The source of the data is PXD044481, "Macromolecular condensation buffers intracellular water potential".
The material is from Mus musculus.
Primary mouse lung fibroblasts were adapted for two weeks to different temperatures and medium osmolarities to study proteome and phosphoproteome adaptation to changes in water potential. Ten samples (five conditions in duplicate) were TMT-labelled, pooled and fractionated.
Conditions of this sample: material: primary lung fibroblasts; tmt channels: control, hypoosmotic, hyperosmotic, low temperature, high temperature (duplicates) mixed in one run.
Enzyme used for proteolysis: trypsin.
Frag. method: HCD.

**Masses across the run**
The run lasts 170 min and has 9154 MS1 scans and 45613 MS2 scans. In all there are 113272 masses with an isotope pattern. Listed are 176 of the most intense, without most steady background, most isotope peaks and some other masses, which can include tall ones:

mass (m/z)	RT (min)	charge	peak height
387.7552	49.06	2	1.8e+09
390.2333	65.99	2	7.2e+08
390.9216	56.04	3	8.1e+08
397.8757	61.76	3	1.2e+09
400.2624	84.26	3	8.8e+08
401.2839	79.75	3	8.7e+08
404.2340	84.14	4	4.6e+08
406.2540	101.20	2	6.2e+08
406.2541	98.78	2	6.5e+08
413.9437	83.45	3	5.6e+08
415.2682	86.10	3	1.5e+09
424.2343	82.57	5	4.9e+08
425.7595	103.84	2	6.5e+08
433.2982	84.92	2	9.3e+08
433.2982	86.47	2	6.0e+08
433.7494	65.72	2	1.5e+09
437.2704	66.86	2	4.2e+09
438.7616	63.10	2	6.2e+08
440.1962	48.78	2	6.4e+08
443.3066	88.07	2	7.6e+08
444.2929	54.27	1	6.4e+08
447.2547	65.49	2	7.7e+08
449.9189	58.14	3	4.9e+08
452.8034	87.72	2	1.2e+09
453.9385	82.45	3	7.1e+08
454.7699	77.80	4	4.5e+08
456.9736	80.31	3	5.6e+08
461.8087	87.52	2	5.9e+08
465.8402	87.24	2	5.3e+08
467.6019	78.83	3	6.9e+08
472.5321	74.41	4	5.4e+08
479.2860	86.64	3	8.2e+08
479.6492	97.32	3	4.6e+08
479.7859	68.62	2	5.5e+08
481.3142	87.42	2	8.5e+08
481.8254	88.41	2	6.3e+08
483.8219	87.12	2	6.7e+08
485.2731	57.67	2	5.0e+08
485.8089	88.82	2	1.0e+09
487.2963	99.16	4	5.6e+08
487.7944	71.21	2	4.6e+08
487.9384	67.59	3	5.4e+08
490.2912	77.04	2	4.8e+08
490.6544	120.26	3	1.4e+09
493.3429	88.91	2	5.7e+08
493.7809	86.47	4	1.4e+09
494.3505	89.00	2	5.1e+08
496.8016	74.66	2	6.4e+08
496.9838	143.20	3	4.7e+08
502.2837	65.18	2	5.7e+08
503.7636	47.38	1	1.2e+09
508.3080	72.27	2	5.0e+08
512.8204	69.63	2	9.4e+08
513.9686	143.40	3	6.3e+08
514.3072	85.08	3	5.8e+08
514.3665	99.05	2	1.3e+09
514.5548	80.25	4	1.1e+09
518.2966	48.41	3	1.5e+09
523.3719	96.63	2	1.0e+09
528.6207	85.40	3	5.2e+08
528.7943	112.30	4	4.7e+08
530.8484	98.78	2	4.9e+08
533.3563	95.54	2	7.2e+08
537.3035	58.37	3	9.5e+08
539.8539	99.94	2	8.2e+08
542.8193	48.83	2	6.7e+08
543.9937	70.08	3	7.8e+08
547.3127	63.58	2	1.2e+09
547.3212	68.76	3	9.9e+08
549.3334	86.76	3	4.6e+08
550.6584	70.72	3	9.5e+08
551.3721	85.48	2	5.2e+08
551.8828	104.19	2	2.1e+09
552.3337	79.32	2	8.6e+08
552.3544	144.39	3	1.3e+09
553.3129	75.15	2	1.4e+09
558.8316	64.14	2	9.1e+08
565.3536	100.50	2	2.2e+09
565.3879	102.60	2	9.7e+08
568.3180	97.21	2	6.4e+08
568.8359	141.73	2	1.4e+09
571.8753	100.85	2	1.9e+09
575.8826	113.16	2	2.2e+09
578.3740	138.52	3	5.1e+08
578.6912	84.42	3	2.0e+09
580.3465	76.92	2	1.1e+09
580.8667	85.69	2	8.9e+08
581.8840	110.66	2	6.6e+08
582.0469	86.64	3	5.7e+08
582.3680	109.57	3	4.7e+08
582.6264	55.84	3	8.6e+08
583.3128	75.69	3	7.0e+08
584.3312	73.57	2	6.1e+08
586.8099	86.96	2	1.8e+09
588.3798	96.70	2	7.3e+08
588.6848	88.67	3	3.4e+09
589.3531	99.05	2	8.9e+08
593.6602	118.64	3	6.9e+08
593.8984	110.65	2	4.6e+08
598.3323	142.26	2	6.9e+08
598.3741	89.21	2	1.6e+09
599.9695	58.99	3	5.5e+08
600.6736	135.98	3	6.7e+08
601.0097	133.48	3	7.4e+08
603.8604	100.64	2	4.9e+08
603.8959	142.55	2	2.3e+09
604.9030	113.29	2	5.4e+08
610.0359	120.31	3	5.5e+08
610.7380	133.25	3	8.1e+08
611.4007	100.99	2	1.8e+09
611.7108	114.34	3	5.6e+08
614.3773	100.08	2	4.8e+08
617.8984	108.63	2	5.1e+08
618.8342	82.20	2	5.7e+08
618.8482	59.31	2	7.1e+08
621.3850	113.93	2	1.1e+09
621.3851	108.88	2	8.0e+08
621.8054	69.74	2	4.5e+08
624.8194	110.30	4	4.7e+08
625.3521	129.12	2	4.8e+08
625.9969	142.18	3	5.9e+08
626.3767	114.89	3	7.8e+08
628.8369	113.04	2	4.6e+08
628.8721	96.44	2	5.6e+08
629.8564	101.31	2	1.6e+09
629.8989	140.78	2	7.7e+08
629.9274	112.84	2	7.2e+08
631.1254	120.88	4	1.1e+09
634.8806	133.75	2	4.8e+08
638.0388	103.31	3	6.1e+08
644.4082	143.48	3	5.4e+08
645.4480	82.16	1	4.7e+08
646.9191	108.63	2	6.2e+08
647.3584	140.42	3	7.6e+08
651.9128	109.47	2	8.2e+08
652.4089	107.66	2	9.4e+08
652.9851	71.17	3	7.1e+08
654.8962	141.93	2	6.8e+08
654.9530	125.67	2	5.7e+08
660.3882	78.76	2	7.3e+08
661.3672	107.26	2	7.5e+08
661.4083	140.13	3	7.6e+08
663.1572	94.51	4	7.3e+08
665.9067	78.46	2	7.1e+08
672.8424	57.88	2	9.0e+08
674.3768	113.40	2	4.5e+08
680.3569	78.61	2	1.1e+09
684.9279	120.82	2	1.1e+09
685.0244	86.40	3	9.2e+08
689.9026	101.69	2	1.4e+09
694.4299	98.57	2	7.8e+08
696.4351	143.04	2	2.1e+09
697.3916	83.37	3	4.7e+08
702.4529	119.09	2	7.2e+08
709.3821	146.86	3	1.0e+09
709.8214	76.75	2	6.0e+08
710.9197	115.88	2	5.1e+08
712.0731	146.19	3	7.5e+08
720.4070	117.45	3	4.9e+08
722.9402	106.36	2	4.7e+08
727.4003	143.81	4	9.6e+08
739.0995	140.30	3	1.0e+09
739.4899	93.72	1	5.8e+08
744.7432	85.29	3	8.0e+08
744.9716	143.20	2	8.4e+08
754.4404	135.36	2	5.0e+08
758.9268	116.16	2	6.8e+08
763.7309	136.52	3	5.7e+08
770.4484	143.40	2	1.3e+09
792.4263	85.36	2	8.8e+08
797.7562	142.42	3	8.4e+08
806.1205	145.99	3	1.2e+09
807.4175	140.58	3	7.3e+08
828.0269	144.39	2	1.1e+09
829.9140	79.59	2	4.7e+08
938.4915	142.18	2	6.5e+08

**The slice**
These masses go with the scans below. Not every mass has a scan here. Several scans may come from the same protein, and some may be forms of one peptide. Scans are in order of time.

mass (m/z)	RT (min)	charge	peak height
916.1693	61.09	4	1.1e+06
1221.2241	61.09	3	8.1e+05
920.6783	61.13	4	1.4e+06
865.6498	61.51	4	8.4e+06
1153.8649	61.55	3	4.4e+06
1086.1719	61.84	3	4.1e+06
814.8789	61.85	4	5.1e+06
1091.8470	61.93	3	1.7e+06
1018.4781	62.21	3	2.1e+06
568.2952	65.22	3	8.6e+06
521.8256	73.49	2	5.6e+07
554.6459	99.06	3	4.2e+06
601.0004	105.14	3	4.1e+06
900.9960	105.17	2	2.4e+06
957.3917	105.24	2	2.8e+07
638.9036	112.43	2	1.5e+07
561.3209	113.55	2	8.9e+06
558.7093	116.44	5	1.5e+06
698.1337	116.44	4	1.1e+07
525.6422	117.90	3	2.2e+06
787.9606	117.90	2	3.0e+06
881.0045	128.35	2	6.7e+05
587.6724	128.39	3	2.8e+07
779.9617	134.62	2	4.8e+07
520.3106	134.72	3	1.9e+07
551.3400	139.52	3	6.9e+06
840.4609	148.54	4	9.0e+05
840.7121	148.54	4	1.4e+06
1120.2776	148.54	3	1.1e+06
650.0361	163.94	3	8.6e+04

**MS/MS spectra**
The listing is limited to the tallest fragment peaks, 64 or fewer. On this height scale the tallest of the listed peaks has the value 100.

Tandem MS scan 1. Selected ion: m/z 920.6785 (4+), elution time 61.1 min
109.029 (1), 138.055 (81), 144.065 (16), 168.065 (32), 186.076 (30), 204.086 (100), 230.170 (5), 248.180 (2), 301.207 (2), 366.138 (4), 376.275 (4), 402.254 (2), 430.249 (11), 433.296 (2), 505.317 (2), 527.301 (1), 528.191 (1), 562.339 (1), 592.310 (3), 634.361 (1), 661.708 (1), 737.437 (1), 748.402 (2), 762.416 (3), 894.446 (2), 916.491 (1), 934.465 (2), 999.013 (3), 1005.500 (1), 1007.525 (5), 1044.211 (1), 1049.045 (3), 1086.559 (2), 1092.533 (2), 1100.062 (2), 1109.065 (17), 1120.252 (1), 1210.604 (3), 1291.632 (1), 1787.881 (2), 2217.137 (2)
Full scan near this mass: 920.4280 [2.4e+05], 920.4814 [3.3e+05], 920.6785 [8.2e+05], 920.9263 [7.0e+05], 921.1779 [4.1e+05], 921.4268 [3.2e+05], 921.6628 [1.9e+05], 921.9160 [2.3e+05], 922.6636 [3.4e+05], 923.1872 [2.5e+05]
Peak labels: 376.275 y1; 505.317 y2; 634.361 y3; 762.416 y4; 934.465 y6; 1005.500 y7; 1092.533 y8; 301.207 b1; 430.249 b2; 527.301 b3; 737.437 b5; 402.254 a2; 138.055 oxonium HexNAc fragment; 144.065 oxonium HexNAc fragment; 168.065 oxonium HexNAc-2H2O; 186.076 oxonium HexNAc-H2O; 204.086 oxonium HexNAc; 366.138 oxonium HexHexNAc; 528.191 oxonium Hex2HexNAc; 1007.525 Y0++; 1109.065 Y1++; 1210.604 Y2++; 1291.632 Y3++; 2217.137 Y1; 230.170 whole tag
Call: [TMT6plex]-AEPPLNASAGDQEEK[TMT6plex], glycosylated (about 1664 Da of glycan, composition uncertain), taking the precursor as the M+2 isotope peak [0.90]
Source protein: Hypoxia up-regulated protein 1 (Hyou1, Q9JKR6)

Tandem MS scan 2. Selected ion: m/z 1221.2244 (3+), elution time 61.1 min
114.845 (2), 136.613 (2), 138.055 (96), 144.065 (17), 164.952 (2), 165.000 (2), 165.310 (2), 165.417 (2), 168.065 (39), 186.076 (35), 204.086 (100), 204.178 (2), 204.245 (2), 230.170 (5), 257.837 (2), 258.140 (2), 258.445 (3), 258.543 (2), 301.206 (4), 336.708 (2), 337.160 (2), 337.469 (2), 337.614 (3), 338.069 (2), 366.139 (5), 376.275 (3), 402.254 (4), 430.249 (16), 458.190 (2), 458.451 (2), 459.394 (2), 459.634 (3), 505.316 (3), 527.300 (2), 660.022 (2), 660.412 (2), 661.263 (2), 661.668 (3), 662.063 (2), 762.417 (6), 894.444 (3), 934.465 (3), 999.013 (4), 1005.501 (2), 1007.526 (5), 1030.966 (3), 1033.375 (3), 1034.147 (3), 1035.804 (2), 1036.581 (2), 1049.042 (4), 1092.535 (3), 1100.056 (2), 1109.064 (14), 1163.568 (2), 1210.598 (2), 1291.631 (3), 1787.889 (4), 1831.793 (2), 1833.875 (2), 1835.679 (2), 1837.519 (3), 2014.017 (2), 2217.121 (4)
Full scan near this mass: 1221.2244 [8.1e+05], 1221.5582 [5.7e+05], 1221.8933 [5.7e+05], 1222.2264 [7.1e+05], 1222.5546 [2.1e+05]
Peak labels: 376.275 y1; 505.316 y2; 762.417 y4; 934.465 y6; 1005.501 y7; 1092.535 y8; 1163.568 y9; 301.206 b1; 430.249 b2; 527.300 b3; 402.254 a2; 138.055 oxonium HexNAc fragment; 144.065 oxonium HexNAc fragment; 168.065 oxonium HexNAc-2H2O; 186.076 oxonium HexNAc-H2O; 204.086 oxonium HexNAc; 366.139 oxonium HexHexNAc; 1007.526 Y0++; 1109.064 Y1++; 1210.598 Y2++; 1291.631 Y3++; 2217.121 Y1; 230.170 whole tag
Call: [TMT6plex]-AEPPLNASAGDQEEK[TMT6plex] with an N-glycan of about 1648 Da, composition not settled [0.90]
Source protein: Hypoxia up-regulated protein 1 (Hyou1, Q9JKR6)

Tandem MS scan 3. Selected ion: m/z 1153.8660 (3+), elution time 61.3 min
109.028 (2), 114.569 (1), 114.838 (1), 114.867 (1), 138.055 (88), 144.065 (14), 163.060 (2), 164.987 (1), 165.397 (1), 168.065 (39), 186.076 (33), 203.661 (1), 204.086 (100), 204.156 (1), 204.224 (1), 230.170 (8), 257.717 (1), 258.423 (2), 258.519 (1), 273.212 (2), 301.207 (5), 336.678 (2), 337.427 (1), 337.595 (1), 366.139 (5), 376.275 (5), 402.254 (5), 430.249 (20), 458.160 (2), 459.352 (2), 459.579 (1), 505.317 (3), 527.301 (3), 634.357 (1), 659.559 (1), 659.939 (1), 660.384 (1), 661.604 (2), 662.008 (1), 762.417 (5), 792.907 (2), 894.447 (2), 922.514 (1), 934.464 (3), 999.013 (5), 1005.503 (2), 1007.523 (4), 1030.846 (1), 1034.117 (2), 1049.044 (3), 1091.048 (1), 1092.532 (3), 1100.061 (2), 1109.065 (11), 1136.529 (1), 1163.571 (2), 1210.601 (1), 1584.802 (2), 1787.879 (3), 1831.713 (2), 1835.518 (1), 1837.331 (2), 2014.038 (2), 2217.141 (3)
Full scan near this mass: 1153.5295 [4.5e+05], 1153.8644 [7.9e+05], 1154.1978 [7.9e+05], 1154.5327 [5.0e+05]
Peak labels: 376.275 y1; 505.317 y2; 634.357 y3; 762.417 y4; 934.464 y6; 1005.503 y7; 1092.532 y8; 1163.571 y9; 1584.802 y13; 792.907 y13++; 301.207 b1; 430.249 b2; 527.301 b3; 922.514 b7; 273.212 a1; 402.254 a2; 138.055 oxonium HexNAc fragment; 144.065 oxonium HexNAc fragment; 168.065 oxonium HexNAc-2H2O; 186.076 oxonium HexNAc-H2O; 204.086 oxonium HexNAc; 366.139 oxonium HexHexNAc; 1007.523 Y0++; 1109.065 Y1++; 1210.601 Y2++; 2014.038 Y0; 2217.141 Y1; 230.170 whole tag
Call: [TMT6plex]-AEPPLNASAGDQEEK[TMT6plex] carrying about 1445 Da of N-glycan of unsettled composition, taking the precursor as the M+1 isotope peak [0.90]
Source protein: Hypoxia up-regulated protein 1 (Hyou1, Q9JKR6)

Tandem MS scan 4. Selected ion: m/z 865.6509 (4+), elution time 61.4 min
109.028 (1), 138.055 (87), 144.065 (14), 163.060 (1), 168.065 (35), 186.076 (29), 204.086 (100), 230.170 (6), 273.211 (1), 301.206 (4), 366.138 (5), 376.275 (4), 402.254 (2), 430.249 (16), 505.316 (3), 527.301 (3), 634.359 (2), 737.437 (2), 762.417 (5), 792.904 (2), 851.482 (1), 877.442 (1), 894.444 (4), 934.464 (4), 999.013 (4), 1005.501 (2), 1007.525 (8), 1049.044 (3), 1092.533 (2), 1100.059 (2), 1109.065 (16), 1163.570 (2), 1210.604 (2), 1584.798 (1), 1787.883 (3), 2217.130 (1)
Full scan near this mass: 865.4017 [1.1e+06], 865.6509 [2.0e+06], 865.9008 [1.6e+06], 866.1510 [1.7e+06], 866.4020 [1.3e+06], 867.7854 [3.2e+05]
Peak labels: 376.275 y1; 505.316 y2; 634.359 y3; 762.417 y4; 877.442 y5; 934.464 y6; 1005.501 y7; 1092.533 y8; 1163.570 y9; 1584.798 y13; 792.904 y13++; 301.206 b1; 430.249 b2; 527.301 b3; 737.437 b5; 851.482 b6; 273.211 a1; 402.254 a2; 138.055 oxonium HexNAc fragment; 144.065 oxonium HexNAc fragment; 168.065 oxonium HexNAc-2H2O; 186.076 oxonium HexNAc-H2O; 204.086 oxonium HexNAc; 366.138 oxonium HexHexNAc; 1007.525 Y0++; 1109.065 Y1++; 1210.604 Y2++; 2217.130 Y1; 230.170 whole tag
Call: [TMT6plex]-AEPPLNASAGDQEEK[TMT6plex] plus an N-glycan near 1445 Da; its composition is open, taking the precursor as the M+1 isotope peak [0.90]
Source protein: Hypoxia up-regulated protein 1 (Hyou1, Q9JKR6)

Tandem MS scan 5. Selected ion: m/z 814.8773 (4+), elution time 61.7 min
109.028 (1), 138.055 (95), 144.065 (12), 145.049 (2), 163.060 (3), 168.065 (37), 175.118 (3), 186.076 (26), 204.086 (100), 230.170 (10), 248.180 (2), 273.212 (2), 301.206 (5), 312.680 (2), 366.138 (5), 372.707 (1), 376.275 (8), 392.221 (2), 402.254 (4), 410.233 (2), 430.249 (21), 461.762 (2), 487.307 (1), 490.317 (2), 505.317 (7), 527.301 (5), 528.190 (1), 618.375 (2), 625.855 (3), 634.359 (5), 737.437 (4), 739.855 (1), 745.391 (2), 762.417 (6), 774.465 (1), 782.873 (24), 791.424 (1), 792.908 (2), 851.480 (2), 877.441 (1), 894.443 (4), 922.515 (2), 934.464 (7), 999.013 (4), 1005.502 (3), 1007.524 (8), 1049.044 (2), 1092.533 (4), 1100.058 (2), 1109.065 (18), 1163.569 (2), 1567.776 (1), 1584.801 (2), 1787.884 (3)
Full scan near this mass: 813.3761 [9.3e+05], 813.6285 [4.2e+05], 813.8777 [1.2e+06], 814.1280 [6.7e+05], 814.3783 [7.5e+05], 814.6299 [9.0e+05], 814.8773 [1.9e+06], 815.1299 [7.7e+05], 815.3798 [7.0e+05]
Peak labels: 376.275 y1; 505.317 y2; 634.359 y3; 762.417 y4; 877.441 y5; 934.464 y6; 1005.502 y7; 1092.533 y8; 1163.569 y9; 1584.801 y13; 792.908 y13++; 301.206 b1; 430.249 b2; 527.301 b3; 737.437 b5; 851.480 b6; 922.515 b7; 487.307 y2-H2O; 745.391 y4-NH3; 372.707 y4-H2O++; 1567.776 y13-NH3; 273.212 a1; 402.254 a2; 138.055 oxonium HexNAc fragment; 144.065 oxonium HexNAc fragment; 168.065 oxonium HexNAc-2H2O; 186.076 oxonium HexNAc-H2O; 204.086 oxonium HexNAc; 366.138 oxonium HexHexNAc; 528.190 oxonium Hex2HexNAc; 1007.524 Y0++; 1109.065 Y1++; 230.170 whole tag
Call: [TMT6plex]-AEPPLNASAGDQEEK[TMT6plex] plus an N-glycan near 1241 Da; its composition is open, taking the precursor as the M+1 isotope peak [0.90]
Source protein: Hypoxia up-regulated protein 1 (Hyou1, Q9JKR6)

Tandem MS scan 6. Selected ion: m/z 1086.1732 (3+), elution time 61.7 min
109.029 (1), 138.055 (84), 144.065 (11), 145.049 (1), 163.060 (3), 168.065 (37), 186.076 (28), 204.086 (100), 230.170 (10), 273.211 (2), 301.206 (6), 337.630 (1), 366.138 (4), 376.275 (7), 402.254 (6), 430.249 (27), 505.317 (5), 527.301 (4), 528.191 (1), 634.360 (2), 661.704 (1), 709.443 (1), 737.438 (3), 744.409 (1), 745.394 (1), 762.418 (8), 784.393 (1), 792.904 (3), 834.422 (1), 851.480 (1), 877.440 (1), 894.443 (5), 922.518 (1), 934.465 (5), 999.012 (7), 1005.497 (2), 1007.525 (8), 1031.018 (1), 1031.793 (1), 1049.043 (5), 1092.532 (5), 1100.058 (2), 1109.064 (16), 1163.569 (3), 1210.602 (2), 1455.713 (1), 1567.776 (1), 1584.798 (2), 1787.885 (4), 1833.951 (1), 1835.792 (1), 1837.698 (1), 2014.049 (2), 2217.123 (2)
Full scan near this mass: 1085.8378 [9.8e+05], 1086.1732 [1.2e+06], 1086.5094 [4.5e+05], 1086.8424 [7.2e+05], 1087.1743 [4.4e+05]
Peak labels: 376.275 y1; 505.317 y2; 634.360 y3; 762.418 y4; 877.440 y5; 934.465 y6; 1005.497 y7; 1092.532 y8; 1163.569 y9; 1584.798 y13; 792.904 y13++; 301.206 b1; 430.249 b2; 527.301 b3; 737.438 b5; 851.480 b6; 922.518 b7; 744.409 y4-H2O; 745.394 y4-NH3; 1567.776 y13-NH3; 784.393 y13-NH3++; 273.211 a1; 402.254 a2; 709.443 a5; 138.055 oxonium HexNAc fragment; 144.065 oxonium HexNAc fragment; 168.065 oxonium HexNAc-2H2O; 186.076 oxonium HexNAc-H2O; 204.086 oxonium HexNAc; 366.138 oxonium HexHexNAc; 528.191 oxonium Hex2HexNAc; 1007.525 Y0++; 1109.064 Y1++; 1210.602 Y2++; 2014.049 Y0; 2217.123 Y1; 230.170 whole tag
Call: [TMT6plex]-AEPPLNASAGDQEEK[TMT6plex], glycosylated (about 1241 Da of glycan, composition uncertain), taking the precursor as the M+1 isotope peak [0.90]
Source protein: Hypoxia up-regulated protein 1 (Hyou1, Q9JKR6)

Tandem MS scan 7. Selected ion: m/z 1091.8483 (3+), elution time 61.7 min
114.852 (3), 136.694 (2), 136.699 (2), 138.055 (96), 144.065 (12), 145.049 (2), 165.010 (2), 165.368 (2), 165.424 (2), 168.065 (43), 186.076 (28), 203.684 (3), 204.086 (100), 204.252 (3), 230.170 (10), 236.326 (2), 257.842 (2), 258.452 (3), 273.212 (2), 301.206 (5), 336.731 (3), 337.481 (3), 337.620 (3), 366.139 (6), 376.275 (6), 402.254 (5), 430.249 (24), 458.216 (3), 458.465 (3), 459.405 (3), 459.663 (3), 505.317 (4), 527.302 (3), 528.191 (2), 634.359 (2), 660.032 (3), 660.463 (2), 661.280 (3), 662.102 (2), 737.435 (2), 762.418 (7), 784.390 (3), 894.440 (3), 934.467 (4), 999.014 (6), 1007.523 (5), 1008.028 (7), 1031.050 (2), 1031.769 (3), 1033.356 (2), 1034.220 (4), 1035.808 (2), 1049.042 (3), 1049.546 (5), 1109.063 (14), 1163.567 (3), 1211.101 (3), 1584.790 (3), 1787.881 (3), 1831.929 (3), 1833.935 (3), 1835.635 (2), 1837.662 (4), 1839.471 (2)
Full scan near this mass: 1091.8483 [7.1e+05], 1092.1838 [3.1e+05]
Peak labels: 376.275 y1; 505.317 y2; 634.359 y3; 762.418 y4; 934.467 y6; 1163.567 y9; 1584.790 y13; 301.206 b1; 430.249 b2; 527.302 b3; 737.435 b5; 784.390 y13-NH3++; 273.212 a1; 402.254 a2; 138.055 oxonium HexNAc fragment; 144.065 oxonium HexNAc fragment; 168.065 oxonium HexNAc-2H2O; 186.076 oxonium HexNAc-H2O; 204.086 oxonium HexNAc; 366.139 oxonium HexHexNAc; 528.191 oxonium Hex2HexNAc; 1007.523 Y0++; 1109.063 Y1++; 230.170 whole tag; 1008.028 Y0++ 13C
Call: [TMT6plex]-AEPPLNASAGDQEEK[TMT6plex] plus an N-glycan near 1257 Da; its composition is open, taking the precursor as the M+2 isotope peak [0.90]
Source protein: Hypoxia up-regulated protein 1 (Hyou1, Q9JKR6)

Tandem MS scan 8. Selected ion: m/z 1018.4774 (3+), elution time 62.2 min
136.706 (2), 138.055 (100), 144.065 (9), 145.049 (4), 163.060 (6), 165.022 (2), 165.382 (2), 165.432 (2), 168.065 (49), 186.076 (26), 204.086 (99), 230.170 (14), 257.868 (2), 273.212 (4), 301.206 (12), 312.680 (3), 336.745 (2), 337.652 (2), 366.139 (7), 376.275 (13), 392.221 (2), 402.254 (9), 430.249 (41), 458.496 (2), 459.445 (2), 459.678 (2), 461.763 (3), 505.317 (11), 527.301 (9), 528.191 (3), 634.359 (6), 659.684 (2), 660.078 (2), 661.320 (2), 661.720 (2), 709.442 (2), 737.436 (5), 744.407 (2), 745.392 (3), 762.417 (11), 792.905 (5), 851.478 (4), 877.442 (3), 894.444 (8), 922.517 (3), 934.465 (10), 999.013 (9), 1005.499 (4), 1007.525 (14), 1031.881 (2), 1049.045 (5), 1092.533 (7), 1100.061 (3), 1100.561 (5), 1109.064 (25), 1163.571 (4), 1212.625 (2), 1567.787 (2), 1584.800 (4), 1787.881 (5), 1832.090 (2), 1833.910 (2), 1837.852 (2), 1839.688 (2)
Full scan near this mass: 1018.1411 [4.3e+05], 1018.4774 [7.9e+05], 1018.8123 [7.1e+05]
Peak labels: 376.275 y1; 505.317 y2; 634.359 y3; 762.417 y4; 877.442 y5; 934.465 y6; 1005.499 y7; 1092.533 y8; 1163.571 y9; 1584.800 y13; 792.905 y13++; 301.206 b1; 430.249 b2; 527.301 b3; 737.436 b5; 851.478 b6; 922.517 b7; 744.407 y4-H2O; 745.392 y4-NH3; 1567.787 y13-NH3; 273.212 a1; 402.254 a2; 709.442 a5; 138.055 oxonium HexNAc fragment; 144.065 oxonium HexNAc fragment; 168.065 oxonium HexNAc-2H2O; 186.076 oxonium HexNAc-H2O; 204.086 oxonium HexNAc; 366.139 oxonium HexHexNAc; 528.191 oxonium Hex2HexNAc; 1007.525 Y0++; 1109.064 Y1++; 230.170 whole tag
Call: [TMT6plex]-AEPPLNASAGDQEEK[TMT6plex] carrying about 1038 Da of N-glycan of unsettled composition, taking the precursor as the M+1 isotope peak [0.90]
Source protein: Hypoxia up-regulated protein 1 (Hyou1, Q9JKR6)

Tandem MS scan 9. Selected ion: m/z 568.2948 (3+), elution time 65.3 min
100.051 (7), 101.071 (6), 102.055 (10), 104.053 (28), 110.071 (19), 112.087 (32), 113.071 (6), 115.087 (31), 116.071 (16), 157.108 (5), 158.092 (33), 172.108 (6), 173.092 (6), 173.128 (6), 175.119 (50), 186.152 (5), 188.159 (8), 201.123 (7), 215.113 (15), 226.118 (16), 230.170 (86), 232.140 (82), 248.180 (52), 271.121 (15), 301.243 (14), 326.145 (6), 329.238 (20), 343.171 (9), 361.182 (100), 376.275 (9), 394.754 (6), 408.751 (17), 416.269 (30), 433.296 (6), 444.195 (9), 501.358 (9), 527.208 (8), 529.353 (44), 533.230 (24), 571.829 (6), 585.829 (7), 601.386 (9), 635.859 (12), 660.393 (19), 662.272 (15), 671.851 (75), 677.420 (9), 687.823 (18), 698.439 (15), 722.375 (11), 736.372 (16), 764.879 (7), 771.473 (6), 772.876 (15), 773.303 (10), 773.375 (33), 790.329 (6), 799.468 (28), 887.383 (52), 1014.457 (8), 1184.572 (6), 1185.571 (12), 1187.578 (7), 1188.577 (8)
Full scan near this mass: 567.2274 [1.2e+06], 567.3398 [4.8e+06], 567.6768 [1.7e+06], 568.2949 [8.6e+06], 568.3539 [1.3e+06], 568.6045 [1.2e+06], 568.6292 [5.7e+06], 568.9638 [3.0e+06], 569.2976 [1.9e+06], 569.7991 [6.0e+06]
Peak labels: 175.119 y1; 232.140 y2; 361.182 y3; 533.230 y5; 662.272 y6; 790.329 y7; 887.383 y8; 444.195 y8++; 687.823 y12++; 329.238 b1; 416.269 b2; 529.353 b3; 660.393 b4; 408.751 b5++; 585.829 b8++; 671.851 b10++; 736.372 b11++; 764.879 b12++; 157.108 y1-H2O; 158.092 y1-NH3; 215.113 y2-NH3; 343.171 y3-H2O; 773.303 y7-NH3; 799.468 b5-NH3; 301.243 a1; 501.358 a3; 173.128 SL-CO internal; 201.123 SL internal; 226.118 PQ internal; 527.208 PQEGD internal; 101.071 immonium Q; 102.055 immonium E; 104.053 immonium M; 112.087 immonium R-NH3; 230.170 whole tag
Call: [TMT6plex]-VSLMRPQEGDEGR [0.99]
Source protein: Anthrax toxin receptor 2 (Antxr2, Q6DFX2)

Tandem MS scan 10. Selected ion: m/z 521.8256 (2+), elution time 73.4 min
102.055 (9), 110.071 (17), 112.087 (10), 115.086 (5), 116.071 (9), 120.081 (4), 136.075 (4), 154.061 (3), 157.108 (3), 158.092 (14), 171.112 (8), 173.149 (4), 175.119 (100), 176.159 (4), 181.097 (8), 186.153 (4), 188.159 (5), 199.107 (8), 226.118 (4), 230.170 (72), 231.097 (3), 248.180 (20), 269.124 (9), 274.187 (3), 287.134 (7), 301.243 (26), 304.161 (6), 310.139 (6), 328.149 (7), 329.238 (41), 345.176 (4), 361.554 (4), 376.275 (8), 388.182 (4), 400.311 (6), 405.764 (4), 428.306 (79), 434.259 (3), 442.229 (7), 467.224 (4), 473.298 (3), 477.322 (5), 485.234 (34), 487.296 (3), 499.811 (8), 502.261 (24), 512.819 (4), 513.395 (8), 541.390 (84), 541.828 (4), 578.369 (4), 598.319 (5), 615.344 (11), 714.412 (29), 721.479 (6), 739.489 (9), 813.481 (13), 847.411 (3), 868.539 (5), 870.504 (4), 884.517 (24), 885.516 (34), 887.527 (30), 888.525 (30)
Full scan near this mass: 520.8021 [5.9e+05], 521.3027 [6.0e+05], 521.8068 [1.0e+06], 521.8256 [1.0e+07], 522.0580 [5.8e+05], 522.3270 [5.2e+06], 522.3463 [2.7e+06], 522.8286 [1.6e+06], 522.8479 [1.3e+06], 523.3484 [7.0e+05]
Peak labels: 175.119 y1; 304.161 y2; 502.261 y4; 615.344 y5; 714.412 y6; 329.238 b1; 428.306 b2; 541.390 b3; 739.489 b5; 868.539 b6; 157.108 y1-H2O; 158.092 y1-NH3; 287.134 y2-NH3; 388.182 y3-NH3; 485.234 y4-NH3; 598.319 y5-NH3; 721.479 b5-H2O; 301.243 a1; 400.311 a2; 513.395 a3; 512.819 p-H2O++; 171.112 PT-CO internal; 181.097 PT-H2O internal; 199.107 PT internal; 231.097 TE internal; 310.139 PTE-H2O internal; 328.149 PTE internal; 102.055 immonium E; 112.087 immonium R-NH3; 230.170 whole tag
Call: [TMT6plex]-VVIPTER [0.99]
Source protein: U2 snRNP-associated SURP motif-containing protein (U2surp, Q6NV83)

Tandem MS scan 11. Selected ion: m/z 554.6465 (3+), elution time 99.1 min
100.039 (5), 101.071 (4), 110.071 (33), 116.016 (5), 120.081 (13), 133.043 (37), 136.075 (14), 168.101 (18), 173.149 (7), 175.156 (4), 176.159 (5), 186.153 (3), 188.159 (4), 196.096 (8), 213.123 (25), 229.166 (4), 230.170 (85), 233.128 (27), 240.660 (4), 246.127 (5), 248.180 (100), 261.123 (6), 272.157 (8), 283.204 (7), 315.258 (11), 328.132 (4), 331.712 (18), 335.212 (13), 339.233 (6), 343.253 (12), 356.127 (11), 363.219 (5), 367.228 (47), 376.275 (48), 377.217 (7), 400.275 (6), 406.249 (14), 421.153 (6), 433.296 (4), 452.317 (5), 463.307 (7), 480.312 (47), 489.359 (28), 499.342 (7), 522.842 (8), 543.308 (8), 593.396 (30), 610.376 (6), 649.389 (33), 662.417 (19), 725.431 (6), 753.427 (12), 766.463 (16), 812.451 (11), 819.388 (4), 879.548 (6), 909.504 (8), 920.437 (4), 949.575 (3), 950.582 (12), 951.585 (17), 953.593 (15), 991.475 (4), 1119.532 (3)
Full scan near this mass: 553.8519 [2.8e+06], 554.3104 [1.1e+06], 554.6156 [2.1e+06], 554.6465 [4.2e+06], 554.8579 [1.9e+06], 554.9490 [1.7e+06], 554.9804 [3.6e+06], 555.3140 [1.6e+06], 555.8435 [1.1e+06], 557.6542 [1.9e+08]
Peak labels: 376.275 y1; 489.359 y2; 649.389 y3; 812.451 y4; 909.504 y5; 367.228 b1; 480.312 b2; 240.660 b2++; 593.396 b3; 753.427 b4; 377.217 b4++; 339.233 a1; 452.317 a2; 725.431 a4; 421.153 C[Carbamidomethyl]PY internal; 110.071 immonium H; 133.043 immonium C(cam); 136.075 immonium Y; 230.170 whole tag
Call: [TMT6plex]-HLLC[Carbamidomethyl]PYC[Carbamidomethyl]LK[TMT6plex] [0.99]
Source protein: Pogo transposable element with ZNF domain (Pogz, Q8BZH4)

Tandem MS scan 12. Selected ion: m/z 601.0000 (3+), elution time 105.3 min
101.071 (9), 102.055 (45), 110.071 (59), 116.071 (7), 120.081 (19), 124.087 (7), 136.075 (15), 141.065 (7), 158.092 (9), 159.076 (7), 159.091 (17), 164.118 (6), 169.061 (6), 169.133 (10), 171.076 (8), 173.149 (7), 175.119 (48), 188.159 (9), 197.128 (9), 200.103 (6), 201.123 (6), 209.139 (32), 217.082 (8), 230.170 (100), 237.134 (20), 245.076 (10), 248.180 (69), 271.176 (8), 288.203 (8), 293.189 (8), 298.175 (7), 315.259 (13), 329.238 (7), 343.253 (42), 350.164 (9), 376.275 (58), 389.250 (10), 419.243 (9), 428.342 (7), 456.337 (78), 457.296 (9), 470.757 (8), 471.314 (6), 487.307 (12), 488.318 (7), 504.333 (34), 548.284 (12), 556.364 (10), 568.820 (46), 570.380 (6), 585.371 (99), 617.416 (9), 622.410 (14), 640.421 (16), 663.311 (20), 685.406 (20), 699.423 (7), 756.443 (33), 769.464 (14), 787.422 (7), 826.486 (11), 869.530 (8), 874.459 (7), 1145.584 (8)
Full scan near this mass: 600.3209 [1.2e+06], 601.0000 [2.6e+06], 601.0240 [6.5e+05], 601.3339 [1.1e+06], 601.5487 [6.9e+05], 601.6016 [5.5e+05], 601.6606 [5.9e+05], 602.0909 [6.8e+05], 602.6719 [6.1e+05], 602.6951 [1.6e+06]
Peak labels: 175.119 y1; 288.203 y2; 389.250 y3; 488.318 y4; 585.371 y5; 293.189 y5++; 787.422 y7; 874.459 y8; 343.253 b1; 456.337 b2; 640.421 b4; 769.464 b5; 826.486 b6; 158.092 y1-NH3; 271.176 y2-NH3; 622.410 b4-H2O; 315.259 a1; 428.342 a2; 298.175 LPS internal; 102.055 immonium E; 230.170 whole tag
Call: [TMT6plex]-LLPSEGTSSDPVTLR [0.99]
Source protein: E3 ubiquitin-protein ligase AMFR (Amfr, Q9R049)

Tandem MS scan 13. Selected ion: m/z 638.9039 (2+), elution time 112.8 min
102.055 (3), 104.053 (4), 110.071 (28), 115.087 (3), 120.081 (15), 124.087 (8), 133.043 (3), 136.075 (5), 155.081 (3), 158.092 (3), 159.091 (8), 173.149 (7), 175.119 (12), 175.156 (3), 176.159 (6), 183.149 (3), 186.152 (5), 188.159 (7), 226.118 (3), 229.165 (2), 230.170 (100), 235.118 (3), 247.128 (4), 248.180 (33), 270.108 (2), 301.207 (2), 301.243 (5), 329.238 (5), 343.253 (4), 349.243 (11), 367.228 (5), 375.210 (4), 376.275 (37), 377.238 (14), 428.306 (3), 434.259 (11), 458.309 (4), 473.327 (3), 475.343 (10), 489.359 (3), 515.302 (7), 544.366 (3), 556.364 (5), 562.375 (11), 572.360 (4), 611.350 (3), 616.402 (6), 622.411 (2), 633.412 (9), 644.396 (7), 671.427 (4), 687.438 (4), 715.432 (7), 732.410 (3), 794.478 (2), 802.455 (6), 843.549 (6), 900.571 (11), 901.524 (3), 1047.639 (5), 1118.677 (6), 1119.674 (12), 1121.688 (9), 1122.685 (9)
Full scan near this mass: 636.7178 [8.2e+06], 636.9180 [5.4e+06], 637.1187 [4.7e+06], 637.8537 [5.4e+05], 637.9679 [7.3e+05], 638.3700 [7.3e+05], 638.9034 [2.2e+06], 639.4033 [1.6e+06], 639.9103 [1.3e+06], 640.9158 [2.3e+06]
Peak labels: 376.275 y1; 475.343 y2; 562.375 y3; 633.412 y4; 843.549 y6; 900.571 y7; 377.238 b1; 434.259 b2; 644.396 b4; 715.432 b5; 901.524 b7; 544.366 y3-H2O; 349.243 a1; 616.402 a4; 687.438 a5; 120.081 immonium F; 230.170 whole tag
Call: [TMT6plex]-FGPLASVK[TMT6plex] [0.99]
Source protein: U2 snRNP-associated SURP motif-containing protein (U2surp, Q6NV83)

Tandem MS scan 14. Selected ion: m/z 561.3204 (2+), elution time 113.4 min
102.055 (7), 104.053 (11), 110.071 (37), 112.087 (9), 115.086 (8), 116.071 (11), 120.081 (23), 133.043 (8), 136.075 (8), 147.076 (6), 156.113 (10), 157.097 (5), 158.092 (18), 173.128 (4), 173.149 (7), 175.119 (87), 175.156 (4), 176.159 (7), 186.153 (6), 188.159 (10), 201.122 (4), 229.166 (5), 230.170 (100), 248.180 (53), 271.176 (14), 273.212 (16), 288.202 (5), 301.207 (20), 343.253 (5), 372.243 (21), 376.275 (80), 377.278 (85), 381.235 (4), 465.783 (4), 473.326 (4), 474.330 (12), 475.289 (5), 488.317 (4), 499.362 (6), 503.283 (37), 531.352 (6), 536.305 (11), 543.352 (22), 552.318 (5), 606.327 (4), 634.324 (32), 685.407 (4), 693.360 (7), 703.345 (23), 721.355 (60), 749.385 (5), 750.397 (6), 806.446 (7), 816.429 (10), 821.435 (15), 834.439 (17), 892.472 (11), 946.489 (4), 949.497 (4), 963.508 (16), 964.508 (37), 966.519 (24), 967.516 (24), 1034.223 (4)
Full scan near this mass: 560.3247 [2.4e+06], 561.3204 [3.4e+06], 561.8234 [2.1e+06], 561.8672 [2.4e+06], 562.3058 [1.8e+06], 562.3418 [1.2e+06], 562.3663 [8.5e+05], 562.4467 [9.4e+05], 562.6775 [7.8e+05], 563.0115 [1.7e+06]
Peak labels: 175.119 y1; 288.202 y2; 488.317 y4; 750.397 y6; 821.435 y7; 301.207 b1; 372.243 b2; 503.283 b3; 634.324 b4; 721.355 b5; 834.439 b6; 158.092 y1-NH3; 271.176 y2-NH3; 703.345 b5-H2O; 816.429 b6-H2O; 273.212 a1; 475.289 a3; 606.327 a4; 693.360 a5; 806.446 a6; 552.318 p-H2O++; 104.053 immonium M; 112.087 immonium R-NH3; 230.170 whole tag
Call: [TMT6plex]-AAMMSLLR [0.99]
Source protein: Inhibitor of nuclear factor kappa-B kinase subunit beta (Ikbkb, O88351)

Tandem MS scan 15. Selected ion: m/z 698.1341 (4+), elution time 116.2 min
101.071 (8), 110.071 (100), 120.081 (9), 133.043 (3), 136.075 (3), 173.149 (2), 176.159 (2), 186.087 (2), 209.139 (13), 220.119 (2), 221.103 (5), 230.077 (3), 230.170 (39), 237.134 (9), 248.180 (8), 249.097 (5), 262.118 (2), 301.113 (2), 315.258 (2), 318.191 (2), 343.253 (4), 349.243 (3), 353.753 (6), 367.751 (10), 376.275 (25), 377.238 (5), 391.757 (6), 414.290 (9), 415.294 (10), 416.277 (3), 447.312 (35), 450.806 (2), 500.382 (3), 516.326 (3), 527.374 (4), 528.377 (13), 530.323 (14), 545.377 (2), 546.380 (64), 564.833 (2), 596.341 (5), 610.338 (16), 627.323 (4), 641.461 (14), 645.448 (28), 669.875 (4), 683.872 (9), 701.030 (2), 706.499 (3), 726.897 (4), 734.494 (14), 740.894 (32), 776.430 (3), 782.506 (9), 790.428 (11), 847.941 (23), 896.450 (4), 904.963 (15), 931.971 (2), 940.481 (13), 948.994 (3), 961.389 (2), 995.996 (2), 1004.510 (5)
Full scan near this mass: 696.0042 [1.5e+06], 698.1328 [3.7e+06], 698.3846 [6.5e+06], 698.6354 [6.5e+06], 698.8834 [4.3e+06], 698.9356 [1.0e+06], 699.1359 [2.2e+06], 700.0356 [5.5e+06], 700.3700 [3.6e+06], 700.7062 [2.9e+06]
Peak labels: 376.275 y1; 447.312 y2; 546.380 y3; 645.448 y4; 782.506 y5; 391.757 y5++; 377.238 b1; 734.494 b2; 367.751 b2++; 416.277 b3++; 530.323 b5++; 610.338 b6++; 683.872 b7++; 740.894 b8++; 790.428 b9++; 847.941 b10++; 904.963 b11++; 940.481 b12++; 1004.510 b13++; 896.450 b11-NH3++; 931.971 b12-NH3++; 995.996 b13-NH3++; 349.243 a1; 706.499 a2; 186.087 NA internal; 209.139 HV-CO internal; 230.077 DN internal; 237.134 HV internal; 262.118 FN internal; 301.113 DNA internal; 101.071 immonium Q; 110.071 immonium H; 120.081 immonium F; 133.043 immonium C(cam); 230.170 whole tag
Call: [TMT6plex]-FK[TMT6plex]PPMC[Carbamidomethyl]FNVDNAQHVVAK[TMT6plex] [0.99]
Source protein: 5-phosphohydroxy-L-lysine phospho-lyase (Phykpl, Q8R1K4)

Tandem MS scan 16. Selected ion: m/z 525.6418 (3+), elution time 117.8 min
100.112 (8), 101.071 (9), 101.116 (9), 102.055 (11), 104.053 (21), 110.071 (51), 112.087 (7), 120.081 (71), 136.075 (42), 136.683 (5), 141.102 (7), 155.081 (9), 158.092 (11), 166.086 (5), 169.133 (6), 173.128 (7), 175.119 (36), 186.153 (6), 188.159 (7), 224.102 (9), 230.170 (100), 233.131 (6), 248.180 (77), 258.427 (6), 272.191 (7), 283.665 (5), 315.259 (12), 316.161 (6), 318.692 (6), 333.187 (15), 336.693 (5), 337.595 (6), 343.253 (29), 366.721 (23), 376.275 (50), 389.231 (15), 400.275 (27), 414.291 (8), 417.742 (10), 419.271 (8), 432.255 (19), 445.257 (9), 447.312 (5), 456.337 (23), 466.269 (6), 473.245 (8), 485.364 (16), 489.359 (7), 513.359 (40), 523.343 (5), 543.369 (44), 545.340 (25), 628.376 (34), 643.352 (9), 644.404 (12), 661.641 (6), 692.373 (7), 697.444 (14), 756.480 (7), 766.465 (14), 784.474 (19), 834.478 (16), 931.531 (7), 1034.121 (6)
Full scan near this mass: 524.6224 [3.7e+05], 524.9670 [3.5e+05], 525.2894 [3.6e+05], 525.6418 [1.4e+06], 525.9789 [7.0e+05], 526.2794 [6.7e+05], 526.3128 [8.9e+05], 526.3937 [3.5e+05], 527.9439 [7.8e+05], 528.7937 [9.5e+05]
Peak labels: 175.119 y1; 333.187 y3; 432.255 y4; 545.340 y5; 692.373 y6; 343.253 b1; 456.337 b2; 543.369 b3; 697.444 b5; 784.474 b6; 158.092 y1-NH3; 316.161 y3-NH3; 628.376 y6-CH4SO; 766.465 b6-H2O; 315.259 a1; 756.480 a6; 104.053 immonium M; 112.087 immonium R-NH3; 230.170 whole tag
Call: [TMT6plex]-LLSPGSVM[Oxidation]LVSAR [0.99]
Source protein: Sepiapterin reductase (Spr, Q64105)

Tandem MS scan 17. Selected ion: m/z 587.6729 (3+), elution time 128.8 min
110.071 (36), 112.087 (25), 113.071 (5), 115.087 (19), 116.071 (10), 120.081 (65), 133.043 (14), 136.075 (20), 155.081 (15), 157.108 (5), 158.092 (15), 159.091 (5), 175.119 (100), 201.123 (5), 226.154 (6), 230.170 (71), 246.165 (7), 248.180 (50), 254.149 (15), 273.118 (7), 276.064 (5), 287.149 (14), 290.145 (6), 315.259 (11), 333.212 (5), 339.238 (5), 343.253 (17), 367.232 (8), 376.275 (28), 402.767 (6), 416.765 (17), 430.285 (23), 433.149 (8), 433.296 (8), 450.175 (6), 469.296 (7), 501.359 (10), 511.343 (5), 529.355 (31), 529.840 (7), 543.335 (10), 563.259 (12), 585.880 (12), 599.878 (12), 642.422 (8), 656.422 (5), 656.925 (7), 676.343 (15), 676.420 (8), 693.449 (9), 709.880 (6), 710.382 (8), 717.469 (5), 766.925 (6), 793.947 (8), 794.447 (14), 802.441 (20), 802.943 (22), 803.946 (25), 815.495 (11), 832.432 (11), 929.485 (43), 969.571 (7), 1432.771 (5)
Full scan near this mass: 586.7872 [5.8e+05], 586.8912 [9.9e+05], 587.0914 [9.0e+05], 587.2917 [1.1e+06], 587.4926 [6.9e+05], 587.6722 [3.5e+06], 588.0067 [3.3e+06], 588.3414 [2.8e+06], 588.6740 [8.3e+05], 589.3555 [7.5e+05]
Peak labels: 175.119 y1; 290.145 y2; 450.175 y3; 563.259 y4; 676.343 y5; 832.432 y7; 929.485 y8; 709.880 y12++; 343.253 b1; 430.285 b2; 529.355 b3; 676.420 b4; 416.765 b5++; 543.335 b8++; 599.878 b9++; 656.422 b10++; 793.947 b12++; 157.108 y1-H2O; 158.092 y1-NH3; 273.118 y2-NH3; 433.149 y3-NH3; 511.343 b3-H2O; 815.495 b5-NH3; 969.571 b7-NH3; 315.259 a1; 501.359 a3; 155.081 PG internal; 254.149 PGV internal; 276.064 C[Carbamidomethyl]D internal; 367.232 PGVL internal; 112.087 immonium R-NH3; 120.081 immonium F; 133.043 immonium C(cam); 230.170 whole tag; 656.925 b10++ 13C; 710.382 y12++ 13C; 794.447 b12++ 13C
Call: [TMT6plex]-LSVFRPGVLLC[Carbamidomethyl]DR [0.99]
Source protein: Protein HTATIP2 (Htatip2, Q9Z2G9)

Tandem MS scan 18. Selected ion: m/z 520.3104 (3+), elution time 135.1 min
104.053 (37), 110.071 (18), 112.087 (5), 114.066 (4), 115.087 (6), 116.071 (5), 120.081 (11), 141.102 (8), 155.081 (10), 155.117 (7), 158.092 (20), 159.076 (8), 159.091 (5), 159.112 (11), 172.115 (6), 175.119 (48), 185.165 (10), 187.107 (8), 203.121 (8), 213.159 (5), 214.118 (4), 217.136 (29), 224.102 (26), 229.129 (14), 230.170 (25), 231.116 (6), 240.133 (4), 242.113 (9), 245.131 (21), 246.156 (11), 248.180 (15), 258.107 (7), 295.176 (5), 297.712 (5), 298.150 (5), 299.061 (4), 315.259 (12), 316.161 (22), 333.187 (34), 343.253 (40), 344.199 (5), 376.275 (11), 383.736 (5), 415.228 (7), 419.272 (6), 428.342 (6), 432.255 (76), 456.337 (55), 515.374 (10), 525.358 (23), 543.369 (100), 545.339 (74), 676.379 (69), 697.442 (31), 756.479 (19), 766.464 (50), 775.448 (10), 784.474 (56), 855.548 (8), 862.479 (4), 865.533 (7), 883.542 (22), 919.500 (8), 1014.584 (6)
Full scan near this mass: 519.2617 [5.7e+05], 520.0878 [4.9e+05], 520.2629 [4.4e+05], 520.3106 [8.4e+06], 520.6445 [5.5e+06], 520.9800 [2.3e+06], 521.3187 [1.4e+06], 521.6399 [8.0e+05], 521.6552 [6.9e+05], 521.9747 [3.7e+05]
Against scan 16, this peptide measures about 15.99 Da lighter. Recurring here: that scan's b2, b3, b5, b6, y1, y3, y4 and y5. Moved by the same mass: that scan's y6 to 676.379.
Peak labels: 175.119 y1; 246.156 y2; 333.187 y3; 432.255 y4; 545.339 y5; 676.379 y6; 775.448 y7; 862.479 y8; 919.500 y9; 343.253 b1; 456.337 b2; 543.369 b3; 697.442 b5; 784.474 b6; 883.542 b7; 1014.584 b8; 158.092 y1-NH3; 229.129 y2-NH3; 316.161 y3-NH3; 415.228 y4-NH3; 525.358 b3-H2O; 766.464 b6-H2O; 865.533 b7-H2O; 315.259 a1; 428.342 a2; 515.374 a3; 756.479 a6; 855.548 a7; 155.081 PG internal; 159.076 SA internal; 159.112 SV-CO internal; 185.165 LV-CO internal; 187.107 SV internal; 203.121 VM-CO internal; 213.159 LV internal; 217.136 ML-CO internal; 224.102 SPG-H2O internal; 231.116 VM internal; 242.113 SPG internal; 245.131 ML internal; 344.199 VML internal; 104.053 immonium M; 112.087 immonium R-NH3; 230.170 whole tag
Call: [TMT6plex]-LLSPGSVMLVSAR [0.99]
Source protein: Sepiapterin reductase (Spr, Q64105)

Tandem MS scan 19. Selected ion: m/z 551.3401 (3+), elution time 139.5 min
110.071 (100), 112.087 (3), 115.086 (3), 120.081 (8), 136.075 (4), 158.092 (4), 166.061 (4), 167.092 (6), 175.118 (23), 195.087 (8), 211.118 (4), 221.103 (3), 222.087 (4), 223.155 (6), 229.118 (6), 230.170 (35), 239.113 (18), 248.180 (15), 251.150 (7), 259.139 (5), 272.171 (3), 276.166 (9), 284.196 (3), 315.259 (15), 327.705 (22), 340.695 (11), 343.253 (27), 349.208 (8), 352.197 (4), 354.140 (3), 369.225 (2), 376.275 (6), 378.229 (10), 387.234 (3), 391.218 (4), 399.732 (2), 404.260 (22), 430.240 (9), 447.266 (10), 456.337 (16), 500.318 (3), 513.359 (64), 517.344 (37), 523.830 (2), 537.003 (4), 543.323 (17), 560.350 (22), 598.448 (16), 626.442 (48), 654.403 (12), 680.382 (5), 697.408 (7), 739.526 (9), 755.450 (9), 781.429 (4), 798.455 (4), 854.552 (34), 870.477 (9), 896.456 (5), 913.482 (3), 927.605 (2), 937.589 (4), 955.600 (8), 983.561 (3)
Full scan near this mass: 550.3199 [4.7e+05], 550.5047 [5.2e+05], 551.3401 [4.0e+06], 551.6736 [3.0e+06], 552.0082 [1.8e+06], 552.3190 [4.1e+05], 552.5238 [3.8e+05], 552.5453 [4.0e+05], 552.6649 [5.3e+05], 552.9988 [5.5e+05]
Peak labels: no assignments
Call: unassigned

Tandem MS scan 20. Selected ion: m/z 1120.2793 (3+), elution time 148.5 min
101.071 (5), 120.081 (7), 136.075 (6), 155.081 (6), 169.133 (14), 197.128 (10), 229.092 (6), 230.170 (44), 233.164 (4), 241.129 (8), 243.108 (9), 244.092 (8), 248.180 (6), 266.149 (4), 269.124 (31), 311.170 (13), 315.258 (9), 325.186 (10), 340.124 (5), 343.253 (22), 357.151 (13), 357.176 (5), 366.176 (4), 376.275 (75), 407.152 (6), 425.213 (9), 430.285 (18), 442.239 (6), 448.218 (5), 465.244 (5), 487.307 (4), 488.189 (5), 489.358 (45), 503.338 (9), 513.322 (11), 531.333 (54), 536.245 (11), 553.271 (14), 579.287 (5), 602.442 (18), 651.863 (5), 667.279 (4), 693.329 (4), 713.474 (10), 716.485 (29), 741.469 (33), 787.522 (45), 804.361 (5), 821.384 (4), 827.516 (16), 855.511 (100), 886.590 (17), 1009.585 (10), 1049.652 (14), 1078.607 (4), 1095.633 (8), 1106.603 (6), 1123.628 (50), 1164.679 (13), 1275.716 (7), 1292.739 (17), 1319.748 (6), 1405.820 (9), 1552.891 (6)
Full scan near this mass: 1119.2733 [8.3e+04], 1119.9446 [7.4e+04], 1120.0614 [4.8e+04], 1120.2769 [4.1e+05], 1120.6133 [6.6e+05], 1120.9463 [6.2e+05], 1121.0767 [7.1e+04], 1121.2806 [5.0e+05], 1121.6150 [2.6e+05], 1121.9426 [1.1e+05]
Peak labels: 376.275 y1; 489.358 y2; 602.442 y3; 716.485 y4; 787.522 y5; 886.590 y6; 1049.652 y7; 1164.679 y8; 1292.739 y9; 1405.820 y10; 1552.891 y11; 343.253 b1; 430.285 b2; 531.333 b3; 741.469 b5; 855.511 b6; 1009.585 b8; 1123.628 b9; 1319.748 b11; 1275.716 y9-NH3; 513.322 b3-H2O; 1106.603 b9-NH3; 315.258 a1; 503.338 a3; 713.474 a5; 827.516 a6; 1095.633 a9; 155.081 PG internal; 169.133 PV-CO internal; 197.128 PV internal; 229.092 NN internal; 243.108 NQ internal; 244.092 QD internal; 269.124 NPG internal; 311.170 NPV internal; 325.186 PLN internal; 357.151 NNQ internal; 357.176 IQD internal; 366.176 PGNP internal; 407.152 QDY internal; 425.213 NPVN internal; 448.218 YVAN internal; 465.244 PGNPV internal; 488.189 NNQM internal; 553.271 PVNNQ internal; 579.287 PGNPVN internal; 101.071 immonium Q; 120.081 immonium F; 136.075 immonium Y; 230.170 whole tag
Call: [TMT6plex]-ISTPLNPGNPVNNQMFIQDYVANLLK[TMT6plex] [0.99]
Source protein: Exportin-1 (Xpo1, Q6P5F9)

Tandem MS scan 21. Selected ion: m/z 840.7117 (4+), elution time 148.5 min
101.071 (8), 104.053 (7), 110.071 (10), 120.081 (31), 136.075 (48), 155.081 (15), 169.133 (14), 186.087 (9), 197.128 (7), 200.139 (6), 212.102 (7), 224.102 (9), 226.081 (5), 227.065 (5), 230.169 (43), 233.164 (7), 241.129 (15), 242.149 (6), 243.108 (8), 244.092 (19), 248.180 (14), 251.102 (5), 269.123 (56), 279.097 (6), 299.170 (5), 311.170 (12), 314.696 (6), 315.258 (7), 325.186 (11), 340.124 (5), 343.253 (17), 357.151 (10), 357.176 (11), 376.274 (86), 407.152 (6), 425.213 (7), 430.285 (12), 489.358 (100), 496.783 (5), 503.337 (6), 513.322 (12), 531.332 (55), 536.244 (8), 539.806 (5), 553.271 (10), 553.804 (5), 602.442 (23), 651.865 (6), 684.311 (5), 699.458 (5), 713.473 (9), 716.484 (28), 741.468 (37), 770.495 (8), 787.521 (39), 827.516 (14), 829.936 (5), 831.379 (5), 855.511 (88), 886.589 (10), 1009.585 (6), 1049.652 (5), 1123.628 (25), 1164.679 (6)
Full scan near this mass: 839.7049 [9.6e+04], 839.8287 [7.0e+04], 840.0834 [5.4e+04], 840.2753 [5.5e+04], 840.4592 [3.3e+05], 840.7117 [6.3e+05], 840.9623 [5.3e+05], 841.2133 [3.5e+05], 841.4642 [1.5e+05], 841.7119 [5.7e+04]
Peak labels: 376.274 y1; 489.358 y2; 602.442 y3; 716.484 y4; 787.521 y5; 886.589 y6; 1049.652 y7; 1164.679 y8; 343.253 b1; 430.285 b2; 531.332 b3; 741.468 b5; 855.511 b6; 1009.585 b8; 1123.628 b9; 699.458 y4-NH3; 770.495 y5-NH3; 513.322 b3-H2O; 315.258 a1; 503.337 a3; 713.473 a5; 827.516 a6; 155.081 PG internal; 169.133 PV-CO internal; 186.087 AN internal; 197.128 PV internal; 212.102 NP internal; 242.149 IQ internal; 243.108 NQ internal; 244.092 QD internal; 251.102 DY-CO internal; 269.123 NPG internal; 279.097 DY internal; 299.170 ANL internal; 311.170 NPV internal; 325.186 PLN internal; 357.151 NNQ internal; 357.176 IQD internal; 407.152 QDY internal; 425.213 NPVN internal; 553.271 PVNNQ internal; 684.311 PVNNQM internal; 101.071 immonium Q; 104.053 immonium M; 120.081 immonium F; 136.075 immonium Y; 230.169 whole tag
Call: [TMT6plex]-ISTPLNPGNPVNNQMFIQDYVANLLK[TMT6plex] as its M+1 isotope [0.95]
Source protein: Exportin-1 (Xpo1, Q6P5F9)

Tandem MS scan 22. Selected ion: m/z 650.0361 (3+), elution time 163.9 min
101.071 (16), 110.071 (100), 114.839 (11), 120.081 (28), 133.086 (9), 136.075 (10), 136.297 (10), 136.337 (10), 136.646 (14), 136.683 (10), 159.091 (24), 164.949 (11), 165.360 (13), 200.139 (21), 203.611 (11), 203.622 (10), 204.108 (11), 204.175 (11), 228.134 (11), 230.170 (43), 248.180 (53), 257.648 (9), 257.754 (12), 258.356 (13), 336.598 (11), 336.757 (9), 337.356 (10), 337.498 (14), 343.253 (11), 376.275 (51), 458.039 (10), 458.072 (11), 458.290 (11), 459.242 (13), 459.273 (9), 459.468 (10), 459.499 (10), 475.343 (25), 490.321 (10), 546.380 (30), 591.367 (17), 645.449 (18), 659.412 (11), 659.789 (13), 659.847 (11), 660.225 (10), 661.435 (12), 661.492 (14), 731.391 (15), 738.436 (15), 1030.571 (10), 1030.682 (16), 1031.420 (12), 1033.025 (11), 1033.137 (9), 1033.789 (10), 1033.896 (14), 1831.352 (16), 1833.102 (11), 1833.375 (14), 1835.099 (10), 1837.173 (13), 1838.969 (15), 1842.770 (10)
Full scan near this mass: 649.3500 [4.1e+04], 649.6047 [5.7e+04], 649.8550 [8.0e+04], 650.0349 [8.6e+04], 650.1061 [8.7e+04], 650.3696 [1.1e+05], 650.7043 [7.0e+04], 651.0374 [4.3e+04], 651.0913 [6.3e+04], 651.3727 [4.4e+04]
Peak labels: no assignments
Call: none found

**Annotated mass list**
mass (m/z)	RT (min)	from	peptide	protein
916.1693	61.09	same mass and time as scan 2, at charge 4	[TMT6plex]-AEPPLNASAGDQEEK[TMT6plex] with an N-glycan of about 1648 Da, composition not settled	Hyou1
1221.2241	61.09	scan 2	[TMT6plex]-AEPPLNASAGDQEEK[TMT6plex] carrying about 1648 Da of N-glycan of unsettled composition	Hyou1
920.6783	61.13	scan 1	[TMT6plex]-AEPPLNASAGDQEEK[TMT6plex] plus an N-glycan near 1664 Da; its composition is open, taking the precursor as the M+2 isotope peak	Hyou1
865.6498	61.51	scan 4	[TMT6plex]-AEPPLNASAGDQEEK[TMT6plex], glycosylated (about 1445 Da of glycan, composition uncertain), taking the precursor as the M+1 isotope peak	Hyou1
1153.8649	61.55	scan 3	[TMT6plex]-AEPPLNASAGDQEEK[TMT6plex] plus an N-glycan near 1445 Da; its composition is open, taking the precursor as the M+1 isotope peak	Hyou1
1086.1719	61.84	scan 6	[TMT6plex]-AEPPLNASAGDQEEK[TMT6plex] plus an N-glycan near 1241 Da; its composition is open, taking the precursor as the M+1 isotope peak	Hyou1
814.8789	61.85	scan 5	[TMT6plex]-AEPPLNASAGDQEEK[TMT6plex] carrying about 1241 Da of N-glycan of unsettled composition, taking the precursor as the M+1 isotope peak	Hyou1
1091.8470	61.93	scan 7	[TMT6plex]-AEPPLNASAGDQEEK[TMT6plex] with an N-glycan of about 1257 Da, composition not settled, taking the precursor as the M+2 isotope peak	Hyou1
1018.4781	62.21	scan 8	[TMT6plex]-AEPPLNASAGDQEEK[TMT6plex], glycosylated (about 1038 Da of glycan, composition uncertain), taking the precursor as the M+1 isotope peak	Hyou1
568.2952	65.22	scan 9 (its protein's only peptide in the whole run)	[TMT6plex]-VSLMRPQEGDEGR	Antxr2 (rests on one peptide)
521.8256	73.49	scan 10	[TMT6plex]-VVIPTER	U2surp
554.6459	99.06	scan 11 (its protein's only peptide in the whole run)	[TMT6plex]-HLLC[Carbamidomethyl]PYC[Carbamidomethyl]LK[TMT6plex]	Pogz (rests on one peptide)
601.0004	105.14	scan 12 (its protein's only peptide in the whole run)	[TMT6plex]-LLPSEGTSSDPVTLR	Amfr (rests on one peptide)
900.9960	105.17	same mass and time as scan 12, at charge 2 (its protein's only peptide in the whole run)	[TMT6plex]-LLPSEGTSSDPVTLR	Amfr (rests on one peptide)
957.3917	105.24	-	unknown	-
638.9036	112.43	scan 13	[TMT6plex]-FGPLASVK[TMT6plex]	U2surp
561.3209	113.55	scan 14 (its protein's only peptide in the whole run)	[TMT6plex]-AAMMSLLR	Ikbkb (rests on one peptide)
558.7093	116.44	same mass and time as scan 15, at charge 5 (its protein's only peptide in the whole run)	[TMT6plex]-FK[TMT6plex]PPMC[Carbamidomethyl]FNVDNAQHVVAK[TMT6plex]	Phykpl (rests on one peptide)
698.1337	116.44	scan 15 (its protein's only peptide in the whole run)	[TMT6plex]-FK[TMT6plex]PPMC[Carbamidomethyl]FNVDNAQHVVAK[TMT6plex]	Phykpl (rests on one peptide)
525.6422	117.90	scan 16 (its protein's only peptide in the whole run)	[TMT6plex]-LLSPGSVM[Oxidation]LVSAR	Spr (rests on one peptide)
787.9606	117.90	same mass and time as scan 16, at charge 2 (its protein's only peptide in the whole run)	[TMT6plex]-LLSPGSVM[Oxidation]LVSAR	Spr (rests on one peptide)
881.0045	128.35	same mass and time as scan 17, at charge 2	[TMT6plex]-LSVFRPGVLLC[Carbamidomethyl]DR	Htatip2
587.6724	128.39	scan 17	[TMT6plex]-LSVFRPGVLLC[Carbamidomethyl]DR	Htatip2
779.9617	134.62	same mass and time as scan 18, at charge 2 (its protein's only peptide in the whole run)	[TMT6plex]-LLSPGSVMLVSAR	Spr (rests on one peptide)
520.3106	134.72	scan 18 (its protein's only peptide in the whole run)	[TMT6plex]-LLSPGSVMLVSAR	Spr (rests on one peptide)
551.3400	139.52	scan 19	unknown	-
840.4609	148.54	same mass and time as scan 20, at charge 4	[TMT6plex]-ISTPLNPGNPVNNQMFIQDYVANLLK[TMT6plex]	Xpo1
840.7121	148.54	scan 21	[TMT6plex]-ISTPLNPGNPVNNQMFIQDYVANLLK[TMT6plex] as its M+1 isotope	Xpo1
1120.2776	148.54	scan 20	[TMT6plex]-ISTPLNPGNPVNNQMFIQDYVANLLK[TMT6plex]	Xpo1
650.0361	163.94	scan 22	unknown	-

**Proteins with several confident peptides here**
- Scans 10 and 13: 2 peptides of U2 snRNP-associated SURP motif-containing protein (U2surp, Q6NV83). These scans cover residues 297-304 and 419-425 of its 1029 residues.